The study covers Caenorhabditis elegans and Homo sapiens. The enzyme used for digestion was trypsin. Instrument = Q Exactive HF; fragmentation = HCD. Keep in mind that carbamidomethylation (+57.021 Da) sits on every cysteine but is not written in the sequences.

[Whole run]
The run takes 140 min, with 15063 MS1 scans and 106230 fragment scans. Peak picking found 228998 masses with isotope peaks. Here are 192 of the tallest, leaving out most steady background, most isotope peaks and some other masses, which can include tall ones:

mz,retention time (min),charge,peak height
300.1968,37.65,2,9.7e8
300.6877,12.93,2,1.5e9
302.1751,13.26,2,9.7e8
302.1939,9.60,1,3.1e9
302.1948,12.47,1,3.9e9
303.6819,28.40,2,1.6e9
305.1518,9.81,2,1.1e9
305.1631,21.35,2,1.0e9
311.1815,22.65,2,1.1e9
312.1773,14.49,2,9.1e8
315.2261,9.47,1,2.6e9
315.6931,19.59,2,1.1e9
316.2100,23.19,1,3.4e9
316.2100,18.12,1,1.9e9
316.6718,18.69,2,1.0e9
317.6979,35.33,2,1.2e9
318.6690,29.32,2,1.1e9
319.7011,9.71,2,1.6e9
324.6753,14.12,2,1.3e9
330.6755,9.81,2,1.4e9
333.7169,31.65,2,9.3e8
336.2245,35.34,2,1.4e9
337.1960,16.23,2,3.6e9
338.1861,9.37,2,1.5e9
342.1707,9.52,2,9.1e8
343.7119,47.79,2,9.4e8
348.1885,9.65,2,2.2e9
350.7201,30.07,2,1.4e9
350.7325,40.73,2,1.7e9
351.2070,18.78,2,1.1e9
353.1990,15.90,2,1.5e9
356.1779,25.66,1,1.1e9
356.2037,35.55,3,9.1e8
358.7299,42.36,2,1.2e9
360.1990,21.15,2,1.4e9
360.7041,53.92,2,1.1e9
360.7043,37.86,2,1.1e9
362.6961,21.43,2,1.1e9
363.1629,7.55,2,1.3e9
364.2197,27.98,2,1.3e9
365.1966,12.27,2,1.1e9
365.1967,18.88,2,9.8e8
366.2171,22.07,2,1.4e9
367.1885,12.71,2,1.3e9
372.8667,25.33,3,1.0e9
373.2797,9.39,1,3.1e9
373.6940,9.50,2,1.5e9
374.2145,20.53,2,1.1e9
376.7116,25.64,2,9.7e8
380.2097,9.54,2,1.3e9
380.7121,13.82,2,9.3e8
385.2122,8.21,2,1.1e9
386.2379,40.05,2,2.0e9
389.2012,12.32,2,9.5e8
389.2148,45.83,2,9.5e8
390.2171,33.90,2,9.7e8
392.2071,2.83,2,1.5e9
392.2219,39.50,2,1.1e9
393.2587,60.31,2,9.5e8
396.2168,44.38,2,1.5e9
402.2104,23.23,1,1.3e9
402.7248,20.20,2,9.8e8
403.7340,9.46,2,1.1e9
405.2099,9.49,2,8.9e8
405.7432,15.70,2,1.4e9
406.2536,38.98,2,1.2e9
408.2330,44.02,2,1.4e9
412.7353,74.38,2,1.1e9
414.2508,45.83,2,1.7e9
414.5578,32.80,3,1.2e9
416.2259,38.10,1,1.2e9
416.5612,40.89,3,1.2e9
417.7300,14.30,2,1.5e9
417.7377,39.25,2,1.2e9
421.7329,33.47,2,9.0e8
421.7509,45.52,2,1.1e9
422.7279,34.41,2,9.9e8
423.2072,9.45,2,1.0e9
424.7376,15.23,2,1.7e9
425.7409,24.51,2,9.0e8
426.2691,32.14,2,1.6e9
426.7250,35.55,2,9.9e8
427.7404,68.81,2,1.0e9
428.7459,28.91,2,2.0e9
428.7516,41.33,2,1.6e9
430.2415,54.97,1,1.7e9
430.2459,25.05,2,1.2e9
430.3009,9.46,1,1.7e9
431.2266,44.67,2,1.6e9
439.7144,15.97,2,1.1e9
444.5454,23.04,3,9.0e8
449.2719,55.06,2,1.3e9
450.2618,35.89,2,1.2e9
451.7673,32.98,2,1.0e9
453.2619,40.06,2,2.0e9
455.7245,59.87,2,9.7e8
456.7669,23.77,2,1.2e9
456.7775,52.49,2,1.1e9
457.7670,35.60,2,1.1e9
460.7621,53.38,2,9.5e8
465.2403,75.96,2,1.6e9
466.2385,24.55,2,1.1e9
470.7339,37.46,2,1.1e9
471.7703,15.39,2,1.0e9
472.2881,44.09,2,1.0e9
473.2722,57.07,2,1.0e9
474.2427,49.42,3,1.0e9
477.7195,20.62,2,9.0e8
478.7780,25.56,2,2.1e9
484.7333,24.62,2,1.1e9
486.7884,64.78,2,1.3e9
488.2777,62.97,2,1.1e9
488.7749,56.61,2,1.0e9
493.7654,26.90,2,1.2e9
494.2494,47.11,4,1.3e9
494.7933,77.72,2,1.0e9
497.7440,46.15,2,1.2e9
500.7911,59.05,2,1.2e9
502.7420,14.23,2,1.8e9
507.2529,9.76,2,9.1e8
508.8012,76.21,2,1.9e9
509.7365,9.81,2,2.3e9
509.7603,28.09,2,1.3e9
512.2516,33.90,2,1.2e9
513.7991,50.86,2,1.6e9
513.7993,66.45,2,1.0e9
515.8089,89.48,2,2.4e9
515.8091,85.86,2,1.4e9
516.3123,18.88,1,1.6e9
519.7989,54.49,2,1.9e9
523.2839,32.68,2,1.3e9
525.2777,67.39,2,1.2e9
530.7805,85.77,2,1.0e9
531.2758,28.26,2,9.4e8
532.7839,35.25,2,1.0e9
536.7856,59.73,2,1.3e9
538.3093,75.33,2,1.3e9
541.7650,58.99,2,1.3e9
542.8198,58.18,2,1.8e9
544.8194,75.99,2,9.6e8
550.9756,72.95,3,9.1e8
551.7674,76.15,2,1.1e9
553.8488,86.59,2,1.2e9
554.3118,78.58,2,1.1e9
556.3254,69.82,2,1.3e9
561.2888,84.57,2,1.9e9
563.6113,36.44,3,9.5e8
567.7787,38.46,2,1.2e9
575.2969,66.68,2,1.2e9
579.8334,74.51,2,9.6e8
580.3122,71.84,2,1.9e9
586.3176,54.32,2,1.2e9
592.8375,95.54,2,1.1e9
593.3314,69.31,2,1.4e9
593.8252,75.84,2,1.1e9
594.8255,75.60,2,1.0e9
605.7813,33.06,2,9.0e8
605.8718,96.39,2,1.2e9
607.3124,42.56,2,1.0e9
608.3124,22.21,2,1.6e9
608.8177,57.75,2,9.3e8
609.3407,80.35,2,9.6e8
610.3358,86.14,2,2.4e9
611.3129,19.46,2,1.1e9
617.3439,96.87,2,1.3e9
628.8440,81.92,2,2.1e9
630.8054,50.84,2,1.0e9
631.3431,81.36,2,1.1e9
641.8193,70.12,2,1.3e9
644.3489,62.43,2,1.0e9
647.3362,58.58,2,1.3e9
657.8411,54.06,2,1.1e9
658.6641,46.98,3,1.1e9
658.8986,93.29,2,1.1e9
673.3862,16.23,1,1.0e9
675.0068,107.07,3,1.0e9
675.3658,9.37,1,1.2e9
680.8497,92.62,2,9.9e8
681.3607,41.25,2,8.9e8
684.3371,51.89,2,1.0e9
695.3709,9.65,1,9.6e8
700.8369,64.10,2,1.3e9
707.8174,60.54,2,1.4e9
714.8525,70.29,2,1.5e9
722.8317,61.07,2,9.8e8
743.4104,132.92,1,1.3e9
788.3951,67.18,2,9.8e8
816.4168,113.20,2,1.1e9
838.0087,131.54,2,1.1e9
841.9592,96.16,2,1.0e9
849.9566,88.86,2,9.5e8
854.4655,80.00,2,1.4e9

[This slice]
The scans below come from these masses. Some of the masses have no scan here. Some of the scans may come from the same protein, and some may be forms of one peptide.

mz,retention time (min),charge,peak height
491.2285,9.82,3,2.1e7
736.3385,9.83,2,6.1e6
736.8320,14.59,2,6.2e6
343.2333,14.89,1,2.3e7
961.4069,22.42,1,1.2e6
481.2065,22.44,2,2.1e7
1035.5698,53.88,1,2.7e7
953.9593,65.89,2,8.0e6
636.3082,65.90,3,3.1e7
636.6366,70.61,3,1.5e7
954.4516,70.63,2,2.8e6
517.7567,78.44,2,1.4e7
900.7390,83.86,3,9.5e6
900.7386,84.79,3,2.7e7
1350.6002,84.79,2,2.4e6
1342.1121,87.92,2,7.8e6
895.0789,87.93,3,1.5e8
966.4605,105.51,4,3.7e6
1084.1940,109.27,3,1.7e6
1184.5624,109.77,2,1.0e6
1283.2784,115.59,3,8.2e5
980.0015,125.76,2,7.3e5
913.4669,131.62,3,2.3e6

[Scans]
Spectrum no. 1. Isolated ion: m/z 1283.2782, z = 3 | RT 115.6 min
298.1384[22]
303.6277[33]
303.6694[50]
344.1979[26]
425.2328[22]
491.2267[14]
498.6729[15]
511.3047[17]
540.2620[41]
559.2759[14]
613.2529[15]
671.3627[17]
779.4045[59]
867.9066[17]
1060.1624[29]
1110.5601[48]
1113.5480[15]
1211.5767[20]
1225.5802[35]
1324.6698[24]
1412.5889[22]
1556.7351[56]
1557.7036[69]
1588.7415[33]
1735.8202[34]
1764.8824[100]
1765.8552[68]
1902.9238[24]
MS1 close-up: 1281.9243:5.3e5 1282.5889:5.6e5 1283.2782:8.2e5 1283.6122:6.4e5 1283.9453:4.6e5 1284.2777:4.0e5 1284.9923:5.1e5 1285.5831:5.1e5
Rank 1: ELLDSLPM(+15.99)DAYTHGCILHPELTVDSMIPAYATTR as its M+1 isotope
Posterior probability: 55%
Lower-ranked matches: another sequence or form (45%)
Protein: Ganglioside-induced differentiation-associated protein 1 (GDAP1, Q8TB36, Homo sapiens), if the peptide is right
Ion assignments:
ion	m/z
y(7)	779.4045
y(10)	1110.5601
y(11)	1225.5802
y(12)	1324.6698
y(16)	1764.8824
y(28)^2	1588.7415
b(6)	671.3627
b(21)^2	1211.5767
b(31)^2	1735.8202
b(5)-H2O	540.2620

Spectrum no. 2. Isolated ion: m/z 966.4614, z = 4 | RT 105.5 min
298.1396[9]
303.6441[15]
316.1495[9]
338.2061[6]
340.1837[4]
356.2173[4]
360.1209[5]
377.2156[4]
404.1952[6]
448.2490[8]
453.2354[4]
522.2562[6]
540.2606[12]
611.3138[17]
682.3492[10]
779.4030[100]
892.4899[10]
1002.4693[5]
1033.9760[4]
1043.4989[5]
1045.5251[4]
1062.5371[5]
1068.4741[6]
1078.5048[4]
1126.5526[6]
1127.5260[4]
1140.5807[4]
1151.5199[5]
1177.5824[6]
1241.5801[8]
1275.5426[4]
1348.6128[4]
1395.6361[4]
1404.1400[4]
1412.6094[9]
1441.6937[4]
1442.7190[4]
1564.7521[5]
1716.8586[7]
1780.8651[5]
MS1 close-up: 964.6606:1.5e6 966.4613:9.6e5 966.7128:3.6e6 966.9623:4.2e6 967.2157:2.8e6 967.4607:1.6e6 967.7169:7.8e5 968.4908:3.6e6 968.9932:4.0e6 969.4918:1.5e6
Rank 1: ELLDSLPM(+15.99)DAYTHGCILHPELTVDSM(+15.99)IPAYATTR
Posterior probability: 90%
Protein: Ganglioside-induced differentiation-associated protein 1 (GDAP1, Q8TB36, Homo sapiens)
Ion assignments:
ion	m/z
y(3)	377.2156
y(4)	448.2490
y(5)	611.3138
y(6)	682.3492
y(7)	779.4030
y(8)	892.4899
y(10)	1126.5526
y(11)	1241.5801
y(13)	1441.6937
y(16)	1780.8651
b(3)	356.2173
y(11)-CH4SO	1177.5824
b(3)-H2O	338.2061
b(4)-H2O	453.2354
b(5)-H2O	540.2606
internal LDS-H2O	298.1396
internal LDS	316.1495
internal PEL	340.1837
internal PM(+15.99)D	360.1209

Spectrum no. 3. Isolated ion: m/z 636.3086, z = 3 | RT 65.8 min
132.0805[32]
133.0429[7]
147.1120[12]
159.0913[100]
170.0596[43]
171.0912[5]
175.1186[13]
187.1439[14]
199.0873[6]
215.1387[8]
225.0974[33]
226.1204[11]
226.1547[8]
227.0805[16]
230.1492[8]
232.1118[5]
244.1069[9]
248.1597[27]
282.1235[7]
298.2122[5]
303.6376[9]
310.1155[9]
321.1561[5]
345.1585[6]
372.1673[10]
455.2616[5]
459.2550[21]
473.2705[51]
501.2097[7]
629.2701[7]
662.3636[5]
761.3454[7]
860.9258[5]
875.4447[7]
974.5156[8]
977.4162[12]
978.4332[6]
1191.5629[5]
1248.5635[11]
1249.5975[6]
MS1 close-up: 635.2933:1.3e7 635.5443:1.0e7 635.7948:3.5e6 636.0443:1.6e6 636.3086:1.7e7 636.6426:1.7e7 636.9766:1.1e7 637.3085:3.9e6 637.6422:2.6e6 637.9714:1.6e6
Rank 1: WGTLTDCVVMRDPQTK
Posterior probability: 99%
Protein: Heterogeneous nuclear ribonucleoprotein A3 (HNRNPA3, P51991, Homo sapiens)
Ion assignments:
ion	m/z
y(1)	147.1120
y(2)	248.1597
y(4)	473.2705
y(7)	875.4447
y(8)	974.5156
y(15)^2	860.9258
b(2)	244.1069
b(3)	345.1585
y(2)-H2O	230.1492
y(4)-H2O	455.2616
internal TL-CO	187.1439
internal TL	215.1387
internal PQ	226.1204
immonium C(cam)	133.0429
immonium W	159.0913

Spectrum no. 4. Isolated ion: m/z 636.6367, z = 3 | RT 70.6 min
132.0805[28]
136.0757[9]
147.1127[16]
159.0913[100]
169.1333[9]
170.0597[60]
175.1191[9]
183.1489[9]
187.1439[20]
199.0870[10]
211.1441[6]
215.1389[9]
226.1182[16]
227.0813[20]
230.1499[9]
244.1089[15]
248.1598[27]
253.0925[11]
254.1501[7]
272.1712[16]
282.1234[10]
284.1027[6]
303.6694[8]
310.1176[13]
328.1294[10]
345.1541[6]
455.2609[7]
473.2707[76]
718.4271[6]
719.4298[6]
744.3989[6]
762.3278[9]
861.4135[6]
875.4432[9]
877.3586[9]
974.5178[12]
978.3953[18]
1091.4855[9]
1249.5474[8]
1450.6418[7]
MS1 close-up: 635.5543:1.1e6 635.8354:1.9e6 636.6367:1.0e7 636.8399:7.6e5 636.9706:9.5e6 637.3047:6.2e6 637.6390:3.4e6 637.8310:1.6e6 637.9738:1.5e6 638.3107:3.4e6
Rank 1: no reliable match

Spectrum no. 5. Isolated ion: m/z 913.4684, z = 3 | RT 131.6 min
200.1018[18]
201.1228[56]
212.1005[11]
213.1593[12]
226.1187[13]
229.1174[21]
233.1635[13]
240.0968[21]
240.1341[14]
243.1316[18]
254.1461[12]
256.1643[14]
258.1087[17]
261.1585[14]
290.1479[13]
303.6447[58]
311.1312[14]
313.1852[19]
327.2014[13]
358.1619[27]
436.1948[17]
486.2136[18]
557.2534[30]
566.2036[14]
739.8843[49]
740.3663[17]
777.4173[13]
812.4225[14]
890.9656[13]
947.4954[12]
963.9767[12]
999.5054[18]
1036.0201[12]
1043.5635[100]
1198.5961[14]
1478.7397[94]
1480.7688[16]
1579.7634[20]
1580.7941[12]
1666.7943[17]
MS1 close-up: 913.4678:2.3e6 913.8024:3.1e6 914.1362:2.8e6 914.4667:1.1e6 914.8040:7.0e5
Rank 1: DLEQALAAFLSTPGGSHPALCSLNLR
Posterior probability: 90%
Protein: F-box/LRR-repeat protein 6 (FBXL6, Q8N531, Homo sapiens)
Ion assignments:
ion	m/z
y(9)	1043.5635
y(14)	1478.7397
y(14)^2	739.8843
y(19)^2	999.5054
b(2)	229.1174
b(3)	358.1619
b(4)	486.2136
b(5)	557.2534
b(8)	812.4225
a(2)	201.1228
internal QA	200.1018
internal PGG	212.1005
internal FL-CO	233.1635
internal EQ-H2O	240.0968
internal LE	243.1316
internal ALA	256.1643
internal EQ	258.1087
internal FL	261.1585
internal AAF	290.1479
internal QAL	313.1852
internal ALAA	327.2014
internal PGGSH	436.1948

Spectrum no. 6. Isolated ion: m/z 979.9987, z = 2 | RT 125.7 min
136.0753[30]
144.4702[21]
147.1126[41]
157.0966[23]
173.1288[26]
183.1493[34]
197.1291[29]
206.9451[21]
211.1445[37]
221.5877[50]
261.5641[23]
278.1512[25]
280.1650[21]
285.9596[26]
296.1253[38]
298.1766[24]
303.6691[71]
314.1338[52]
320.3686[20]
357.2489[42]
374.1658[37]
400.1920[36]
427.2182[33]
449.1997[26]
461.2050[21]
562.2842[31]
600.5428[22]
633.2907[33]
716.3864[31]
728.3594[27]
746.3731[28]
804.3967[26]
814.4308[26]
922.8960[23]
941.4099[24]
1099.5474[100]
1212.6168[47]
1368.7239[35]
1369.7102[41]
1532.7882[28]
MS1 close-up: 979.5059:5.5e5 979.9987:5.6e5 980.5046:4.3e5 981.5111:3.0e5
Rank 1: LPSEYGVIPFESFTLMK as its M+1 isotope
Posterior probability: 99%
Protein: Chondroitin sulfate N-acetylgalactosaminyltransferase 2 (CSGALNACT2, Q8N6G5, Homo sapiens)
Ion assignments:
ion	m/z
y(1)	147.1126
y(2)	278.1512
y(9)	1099.5474
y(10)	1212.6168
y(12)	1368.7239
b(2)	211.1445
b(3)	298.1766
b(4)	427.2182
b(7)	746.3731
b(3)-H2O	280.1650
b(7)-H2O	728.3594
a(2)	183.1493
internal PSE-H2O	296.1253
internal PSE	314.1338
internal EYGV	449.1997
internal PFES	461.2050
internal PSEYGV	633.2907
immonium Y	136.0753

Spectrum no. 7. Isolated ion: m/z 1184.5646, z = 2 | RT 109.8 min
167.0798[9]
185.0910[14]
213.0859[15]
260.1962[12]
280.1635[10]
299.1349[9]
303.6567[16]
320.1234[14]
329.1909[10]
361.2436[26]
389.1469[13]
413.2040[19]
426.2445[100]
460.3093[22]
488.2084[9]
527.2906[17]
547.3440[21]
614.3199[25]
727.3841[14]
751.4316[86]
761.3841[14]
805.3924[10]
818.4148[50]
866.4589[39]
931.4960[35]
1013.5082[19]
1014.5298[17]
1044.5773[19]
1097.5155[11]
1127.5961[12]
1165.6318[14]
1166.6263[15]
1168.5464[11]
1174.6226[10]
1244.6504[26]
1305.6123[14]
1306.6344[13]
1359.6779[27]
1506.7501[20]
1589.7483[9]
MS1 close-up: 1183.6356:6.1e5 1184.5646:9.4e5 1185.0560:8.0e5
Rank 1: SSPSLDQM(+15.99)FDAEILGFSTPPGR
Posterior probability: 90%
Protein: Protein SYS1 homolog (SYS1, Q8N2H4, Homo sapiens)
Ion assignments:
ion	m/z
y(3)	329.1909
y(4)	426.2445
y(5)	527.2906
y(6)	614.3199
y(7)	761.3841
y(8)	818.4148
y(9)	931.4960
y(10)	1044.5773
y(12)	1244.6504
y(13)	1359.6779
y(14)	1506.7501
y(20)^2	1097.5155
internal SP-H2O	167.0798
internal SP	185.0910

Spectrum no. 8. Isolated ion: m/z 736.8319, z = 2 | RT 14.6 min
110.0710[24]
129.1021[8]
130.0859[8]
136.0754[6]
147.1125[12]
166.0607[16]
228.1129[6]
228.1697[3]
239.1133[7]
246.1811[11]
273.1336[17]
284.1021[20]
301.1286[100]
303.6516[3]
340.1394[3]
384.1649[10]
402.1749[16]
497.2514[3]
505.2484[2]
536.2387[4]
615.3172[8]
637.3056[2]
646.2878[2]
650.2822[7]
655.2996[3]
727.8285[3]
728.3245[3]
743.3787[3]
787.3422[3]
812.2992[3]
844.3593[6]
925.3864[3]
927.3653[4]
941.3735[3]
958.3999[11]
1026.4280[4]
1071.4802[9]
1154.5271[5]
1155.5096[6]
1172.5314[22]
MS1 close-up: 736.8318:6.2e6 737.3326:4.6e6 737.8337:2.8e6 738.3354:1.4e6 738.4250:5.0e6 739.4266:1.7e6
Rank 1: YHTINGHN(+0.98)CEVK
Posterior probability: 75%
Lower-ranked matches: another sequence or form (25%)
Protein: Heterogeneous nuclear ribonucleoprotein A3 (HNRNPA3, P51991, Homo sapiens), if the peptide is right
Ion assignments:
ion	m/z
y(1)	147.1125
y(2)	246.1811
y(5)	650.2822
y(6)	787.3422
y(7)	844.3593
y(8)	958.3999
y(9)	1071.4802
y(9)^2	536.2387
y(10)	1172.5314
y(11)^2	655.2996
b(2)	301.1286
b(3)	402.1749
y(1)-H2O	129.1021
y(1)-NH3	130.0859
y(2)-H2O	228.1697
y(8)-NH3	941.3735
y(10)-H2O	1154.5271
y(10)-NH3	1155.5096
y(11)-H2O^2	646.2878
b(3)-H2O	384.1649
b(4)-H2O	497.2514
a(2)	273.1336
precursor-H2O^2	727.8285
precursor-NH3^2	728.3245
internal HT	239.1133
immonium H	110.0710
immonium Y	136.0754

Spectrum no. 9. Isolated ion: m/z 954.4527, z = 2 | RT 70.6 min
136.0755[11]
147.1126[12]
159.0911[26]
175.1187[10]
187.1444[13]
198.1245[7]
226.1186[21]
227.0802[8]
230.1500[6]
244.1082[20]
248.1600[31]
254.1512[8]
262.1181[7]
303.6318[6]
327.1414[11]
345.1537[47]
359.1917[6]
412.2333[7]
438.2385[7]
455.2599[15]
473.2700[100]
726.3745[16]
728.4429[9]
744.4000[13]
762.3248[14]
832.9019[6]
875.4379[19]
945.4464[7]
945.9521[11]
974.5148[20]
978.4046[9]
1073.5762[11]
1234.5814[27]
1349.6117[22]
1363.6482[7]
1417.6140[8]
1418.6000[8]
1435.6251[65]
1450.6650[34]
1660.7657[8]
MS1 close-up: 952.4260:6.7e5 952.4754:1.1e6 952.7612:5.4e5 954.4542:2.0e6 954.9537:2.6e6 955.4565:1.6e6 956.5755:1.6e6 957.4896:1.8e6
Rank 1: none found

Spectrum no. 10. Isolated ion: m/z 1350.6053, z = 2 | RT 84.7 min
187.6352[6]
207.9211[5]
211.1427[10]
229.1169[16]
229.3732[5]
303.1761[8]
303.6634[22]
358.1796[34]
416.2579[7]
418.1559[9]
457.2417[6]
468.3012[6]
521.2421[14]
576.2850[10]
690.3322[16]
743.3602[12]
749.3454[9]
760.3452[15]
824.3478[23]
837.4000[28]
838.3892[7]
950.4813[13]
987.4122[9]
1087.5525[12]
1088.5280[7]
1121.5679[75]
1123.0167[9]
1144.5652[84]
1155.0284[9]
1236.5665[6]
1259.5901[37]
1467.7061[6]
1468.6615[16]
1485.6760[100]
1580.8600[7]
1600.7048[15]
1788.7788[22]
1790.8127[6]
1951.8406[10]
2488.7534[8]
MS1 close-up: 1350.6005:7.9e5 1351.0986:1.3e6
Rank 1: VEYPIM(+15.99)YSTDPEN(+0.98)GHIFNCIQR
Posterior probability: 98%
Protein: Glutathione S-transferase 3, mitochondrial (MGST3, O14880, Homo sapiens)
Ion assignments:
ion	m/z
y(2)	303.1761
y(3)	416.2579
y(4)	576.2850
y(5)	690.3322
y(6)	837.4000
y(7)	950.4813
y(8)	1087.5525
y(9)	1144.5652
y(10)	1259.5901
y(12)	1485.6760
y(12)^2	743.3602
y(13)	1600.7048
y(15)	1788.7788
y(16)	1951.8406
y(19)^2	1155.0284
y(20)^2	1236.5665
b(2)	229.1169
b(6)	749.3454
y(12)-NH3	1468.6615
y(19)-CH4SO^2	1123.0167
internal PI	211.1427
internal PIM(+15.99)	358.1796
internal YPIM(+15.99)	521.2421

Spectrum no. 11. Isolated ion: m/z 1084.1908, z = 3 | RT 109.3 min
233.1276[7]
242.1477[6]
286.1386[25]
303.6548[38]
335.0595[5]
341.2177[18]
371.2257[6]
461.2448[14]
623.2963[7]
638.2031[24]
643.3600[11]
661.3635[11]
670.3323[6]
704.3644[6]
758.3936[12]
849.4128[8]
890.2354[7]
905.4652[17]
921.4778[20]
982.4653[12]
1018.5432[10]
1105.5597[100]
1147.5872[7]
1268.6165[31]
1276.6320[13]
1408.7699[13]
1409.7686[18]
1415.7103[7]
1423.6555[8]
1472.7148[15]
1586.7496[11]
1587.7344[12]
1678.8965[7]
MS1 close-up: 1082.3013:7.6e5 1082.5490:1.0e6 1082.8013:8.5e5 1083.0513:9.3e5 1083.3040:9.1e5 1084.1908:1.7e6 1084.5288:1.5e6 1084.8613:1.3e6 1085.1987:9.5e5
Rank 1: LAGM(+15.99)TLTYDPTTAAIQNGFYPSPYSIATNR
Posterior probability: 90%
Protein: RNA-binding motif, single-stranded-interacting protein 1 (RBMS1, P29558, Homo sapiens)
Ion assignments:
ion	m/z
y(4)	461.2448
y(6)	661.3635
y(8)	921.4778
y(10)	1105.5597
y(11)	1268.6165
y(12)	1415.7103
y(13)	1472.7148
y(14)	1586.7496
b(3)	242.1477
b(7)	704.3644
b(9)	982.4653
b(14)	1423.6555
y(6)-H2O	643.3600
y(16)-H2O^2	905.4652
b(8)-H2O	849.4128

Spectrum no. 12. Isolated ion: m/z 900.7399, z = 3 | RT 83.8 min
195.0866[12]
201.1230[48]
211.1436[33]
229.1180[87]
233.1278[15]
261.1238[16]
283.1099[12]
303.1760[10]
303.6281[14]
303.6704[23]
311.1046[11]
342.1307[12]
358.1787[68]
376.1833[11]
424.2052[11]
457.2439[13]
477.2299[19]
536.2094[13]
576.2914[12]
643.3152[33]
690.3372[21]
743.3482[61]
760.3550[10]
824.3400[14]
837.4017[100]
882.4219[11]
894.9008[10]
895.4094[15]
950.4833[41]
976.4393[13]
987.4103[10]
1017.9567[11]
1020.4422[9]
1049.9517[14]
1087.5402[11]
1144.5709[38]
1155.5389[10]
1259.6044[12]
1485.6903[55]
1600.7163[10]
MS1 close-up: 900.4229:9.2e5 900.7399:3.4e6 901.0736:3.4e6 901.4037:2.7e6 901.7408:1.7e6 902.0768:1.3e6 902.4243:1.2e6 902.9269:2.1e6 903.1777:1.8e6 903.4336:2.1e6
The same neutral mass as scan 10, in a different charge state. The peaks in common include that scan's y(6), y(7), y(8), y(9), y(10), y(12), y(12)^2 and y(13).
Rank 1: VEYPIM(+15.99)YSTDPEN(+0.98)GHIFNCIQR
Posterior probability: 98%
Protein: Glutathione S-transferase 3, mitochondrial (MGST3, O14880, Homo sapiens)
Ion assignments:
ion	m/z
y(2)	303.1760
y(4)	576.2914
y(5)	690.3372
y(6)	837.4017
y(7)	950.4833
y(8)	1087.5402
y(9)	1144.5709
y(10)	1259.6044
y(12)	1485.6903
y(12)^2	743.3482
y(13)	1600.7163
y(15)^2	894.9008
y(16)^2	976.4393
y(17)^2	1049.9517
b(2)	229.1180
y(17)-CH4SO^2	1017.9567
a(2)	201.1230
internal GH	195.0866
internal PI	211.1436
internal YP-CO	233.1278
internal YP	261.1238
internal M(+15.99)Y-CO	283.1099
internal M(+15.99)Y	311.1046
internal DPE	342.1307
internal PIM(+15.99)	358.1787
internal PEN(+0.98)GH	536.2094
y(15)^2+i	895.4094

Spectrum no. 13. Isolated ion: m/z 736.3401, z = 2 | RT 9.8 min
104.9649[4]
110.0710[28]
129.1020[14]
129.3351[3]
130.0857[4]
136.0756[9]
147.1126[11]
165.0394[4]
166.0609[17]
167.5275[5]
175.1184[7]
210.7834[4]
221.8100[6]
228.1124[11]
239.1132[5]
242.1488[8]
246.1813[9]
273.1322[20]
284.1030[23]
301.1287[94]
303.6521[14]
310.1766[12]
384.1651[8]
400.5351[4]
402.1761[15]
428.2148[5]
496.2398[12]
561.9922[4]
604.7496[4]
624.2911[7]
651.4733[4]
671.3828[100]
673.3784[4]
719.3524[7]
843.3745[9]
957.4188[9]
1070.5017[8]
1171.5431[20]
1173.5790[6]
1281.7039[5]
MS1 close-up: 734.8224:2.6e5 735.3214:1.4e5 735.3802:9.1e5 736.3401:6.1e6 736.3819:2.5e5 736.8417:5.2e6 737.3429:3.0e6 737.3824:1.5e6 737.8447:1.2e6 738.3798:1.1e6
Rank 1: YHTINGHNCEVK
Posterior probability: 99%
Protein: Heterogeneous nuclear ribonucleoprotein A3 (HNRNPA3, P51991, Homo sapiens)
Ion assignments:
ion	m/z
y(1)	147.1126
y(2)	246.1813
y(7)	843.3745
y(8)	957.4188
y(9)	1070.5017
y(10)	1171.5431
b(2)	301.1287
b(3)	402.1761
y(1)-H2O	129.1020
y(1)-NH3	130.0857
b(3)-H2O	384.1651
b(10)-H2O^2	604.7496
a(2)	273.1322
internal HT	239.1132
immonium H	110.0710
immonium Y	136.0756

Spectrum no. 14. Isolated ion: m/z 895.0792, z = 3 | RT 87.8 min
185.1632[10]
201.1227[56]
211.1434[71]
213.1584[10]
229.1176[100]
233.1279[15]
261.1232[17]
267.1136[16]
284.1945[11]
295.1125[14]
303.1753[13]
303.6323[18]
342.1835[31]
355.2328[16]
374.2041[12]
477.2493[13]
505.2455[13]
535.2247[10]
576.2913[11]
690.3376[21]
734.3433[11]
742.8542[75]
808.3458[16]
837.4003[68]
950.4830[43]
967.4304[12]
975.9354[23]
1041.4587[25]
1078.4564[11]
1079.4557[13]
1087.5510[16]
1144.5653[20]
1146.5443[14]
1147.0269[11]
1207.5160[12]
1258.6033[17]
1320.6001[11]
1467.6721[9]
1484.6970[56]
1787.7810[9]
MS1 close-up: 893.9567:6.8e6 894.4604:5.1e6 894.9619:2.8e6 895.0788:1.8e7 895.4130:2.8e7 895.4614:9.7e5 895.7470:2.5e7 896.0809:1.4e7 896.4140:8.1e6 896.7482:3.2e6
Compared with scan 10, the neutral mass is about 16.98 Da lighter. The peaks in common include scan 10's b(2), y(2), y(4), y(5), y(6), y(7), y(8) and y(9). Moved by the same mass, divided by the ion's charge: scan 10's y(19)^2 to 1146.5443.
Rank 1: VEYPIMYSTDPENGHIFNCIQR
Posterior probability: 99%
Protein: Glutathione S-transferase 3, mitochondrial (MGST3, O14880, Homo sapiens)
Ion assignments:
ion	m/z
y(2)	303.1753
y(4)	576.2913
y(5)	690.3376
y(6)	837.4003
y(7)	950.4830
y(8)	1087.5510
y(9)	1144.5653
y(10)	1258.6033
y(12)	1484.6970
y(12)^2	742.8542
y(15)	1787.7810
y(16)^2	975.9354
y(17)^2	1041.4587
y(19)^2	1146.5443
b(2)	229.1176
y(12)-NH3	1467.6721
y(12)-NH3^2	734.3433
y(16)-NH3^2	967.4304
a(2)	201.1227
internal PI	211.1434
internal YP-CO	233.1279
internal YP	261.1232
internal MY-CO	267.1136
internal MY	295.1125
internal PIM	342.1835
internal YPI	374.2041
internal YPIM	505.2455
internal PENGH	535.2247

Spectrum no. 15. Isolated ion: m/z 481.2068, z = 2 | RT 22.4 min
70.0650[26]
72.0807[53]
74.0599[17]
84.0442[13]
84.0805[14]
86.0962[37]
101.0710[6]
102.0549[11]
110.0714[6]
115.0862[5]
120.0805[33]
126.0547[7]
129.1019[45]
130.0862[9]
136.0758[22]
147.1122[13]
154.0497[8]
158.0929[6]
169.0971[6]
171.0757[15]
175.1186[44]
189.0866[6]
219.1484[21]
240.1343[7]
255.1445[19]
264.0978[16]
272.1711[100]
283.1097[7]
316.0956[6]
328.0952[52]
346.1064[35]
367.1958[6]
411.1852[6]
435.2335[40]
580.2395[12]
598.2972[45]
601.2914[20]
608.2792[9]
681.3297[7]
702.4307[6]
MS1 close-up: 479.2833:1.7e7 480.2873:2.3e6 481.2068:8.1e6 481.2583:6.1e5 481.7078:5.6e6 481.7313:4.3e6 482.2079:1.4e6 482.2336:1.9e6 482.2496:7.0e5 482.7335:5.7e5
Rank 1: ESM(+15.99)YYPR
Posterior probability: 98%
Protein: Ganglioside-induced differentiation-associated protein 1 (GDAP1, Q8TB36, Homo sapiens)
Ion assignments:
ion	m/z
y(1)	175.1186
y(2)	272.1711
y(3)	435.2335
y(4)	598.2972
y(1)-NH3	158.0929
y(2)-NH3	255.1445
b(3)-H2O	346.1064
a(1)	102.0549
a(2)	189.0866
immonium P	70.0650
immonium E-H2O	84.0442
immonium Y	136.0758

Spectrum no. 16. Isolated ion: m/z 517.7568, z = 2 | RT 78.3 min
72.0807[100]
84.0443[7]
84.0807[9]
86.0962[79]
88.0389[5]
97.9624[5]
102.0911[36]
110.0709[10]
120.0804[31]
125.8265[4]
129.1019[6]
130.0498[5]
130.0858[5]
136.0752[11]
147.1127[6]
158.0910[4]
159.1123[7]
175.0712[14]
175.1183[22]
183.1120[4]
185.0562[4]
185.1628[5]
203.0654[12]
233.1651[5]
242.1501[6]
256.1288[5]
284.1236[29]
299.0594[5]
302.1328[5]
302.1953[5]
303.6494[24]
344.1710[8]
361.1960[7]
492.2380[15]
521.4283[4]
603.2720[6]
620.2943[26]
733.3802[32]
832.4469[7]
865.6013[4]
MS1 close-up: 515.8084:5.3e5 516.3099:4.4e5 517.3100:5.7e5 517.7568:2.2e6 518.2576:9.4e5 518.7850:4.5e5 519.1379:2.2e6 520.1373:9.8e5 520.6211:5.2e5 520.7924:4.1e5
Rank 1: DSVLQMWR
Posterior probability: 99%
Protein: Transmembrane protein 177 (TMEM177, Q53S58, Homo sapiens)
Ion assignments:
ion	m/z
y(1)	175.1183
y(2)	361.1960
y(3)	492.2380
y(4)	620.2943
y(5)	733.3802
y(6)	832.4469
b(2)	203.0654
b(3)	302.1328
y(1)-NH3	158.0910
y(2)-NH3	344.1710
y(4)-NH3	603.2720
b(2)-H2O	185.0562
b(3)-H2O	284.1236
a(1)	88.0389
a(2)	175.0712
internal LQ	242.1501
immonium V	72.0807
immonium Q-NH3	84.0443
immonium L/I	86.0962

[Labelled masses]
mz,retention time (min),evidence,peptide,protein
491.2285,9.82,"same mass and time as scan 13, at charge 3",YHTINGHNCEVK,HNRNPA3
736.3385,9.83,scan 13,YHTINGHNCEVK,HNRNPA3
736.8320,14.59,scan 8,YHTINGHN(+0.98)CEVK (uncertain),"HNRNPA3, if the peptide is right"
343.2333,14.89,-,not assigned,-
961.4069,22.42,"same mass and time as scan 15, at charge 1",ESM(+15.99)YYPR,GDAP1
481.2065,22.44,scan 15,ESM(+15.99)YYPR,GDAP1
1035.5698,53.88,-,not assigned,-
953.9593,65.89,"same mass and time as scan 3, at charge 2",WGTLTDCVVMRDPQTK,HNRNPA3
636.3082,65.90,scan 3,WGTLTDCVVMRDPQTK,HNRNPA3
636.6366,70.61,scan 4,not assigned,-
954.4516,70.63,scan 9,not assigned,-
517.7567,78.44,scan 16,DSVLQMWR,TMEM177
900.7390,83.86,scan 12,VEYPIM(+15.99)YSTDPEN(+0.98)GHIFNCIQR,MGST3
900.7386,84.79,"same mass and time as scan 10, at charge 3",VEYPIM(+15.99)YSTDPEN(+0.98)GHIFNCIQR,MGST3
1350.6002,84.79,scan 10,VEYPIM(+15.99)YSTDPEN(+0.98)GHIFNCIQR,MGST3
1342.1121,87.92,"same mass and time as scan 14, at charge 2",VEYPIMYSTDPENGHIFNCIQR,MGST3
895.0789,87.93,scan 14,VEYPIMYSTDPENGHIFNCIQR,MGST3
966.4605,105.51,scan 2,ELLDSLPM(+15.99)DAYTHGCILHPELTVDSM(+15.99)IPAYATTR,GDAP1
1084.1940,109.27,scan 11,LAGM(+15.99)TLTYDPTTAAIQNGFYPSPYSIATNR,RBMS1
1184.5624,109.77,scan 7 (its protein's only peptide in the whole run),SSPSLDQM(+15.99)FDAEILGFSTPPGR,SYS1 (rests on one peptide)
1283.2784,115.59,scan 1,ELLDSLPM(+15.99)DAYTHGCILHPELTVDSMIPAYATTR as its M+1 isotope (uncertain),"GDAP1, if the peptide is right"
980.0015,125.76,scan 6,LPSEYGVIPFESFTLMK as its M+1 isotope,CSGALNACT2
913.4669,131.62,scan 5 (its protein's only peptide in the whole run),DLEQALAAFLSTPGGSHPALCSLNLR,FBXL6 (rests on one peptide)

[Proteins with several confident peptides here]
- Scans 2 and 15: 2 peptides of Ganglioside-induced differentiation-associated protein 1 (GDAP1, Q8TB36, Homo sapiens). These scans cover residues 114-120 and 126-159 of its 358 residues. Scan 1 may belong here too.
- Scans 3 and 13: 2 peptides of Heterogeneous nuclear ribonucleoprotein A3 (HNRNPA3, P51991, Homo sapiens). These scans cover residues 58-73 and 188-199 of its 378 residues. Scan 8 may belong here too.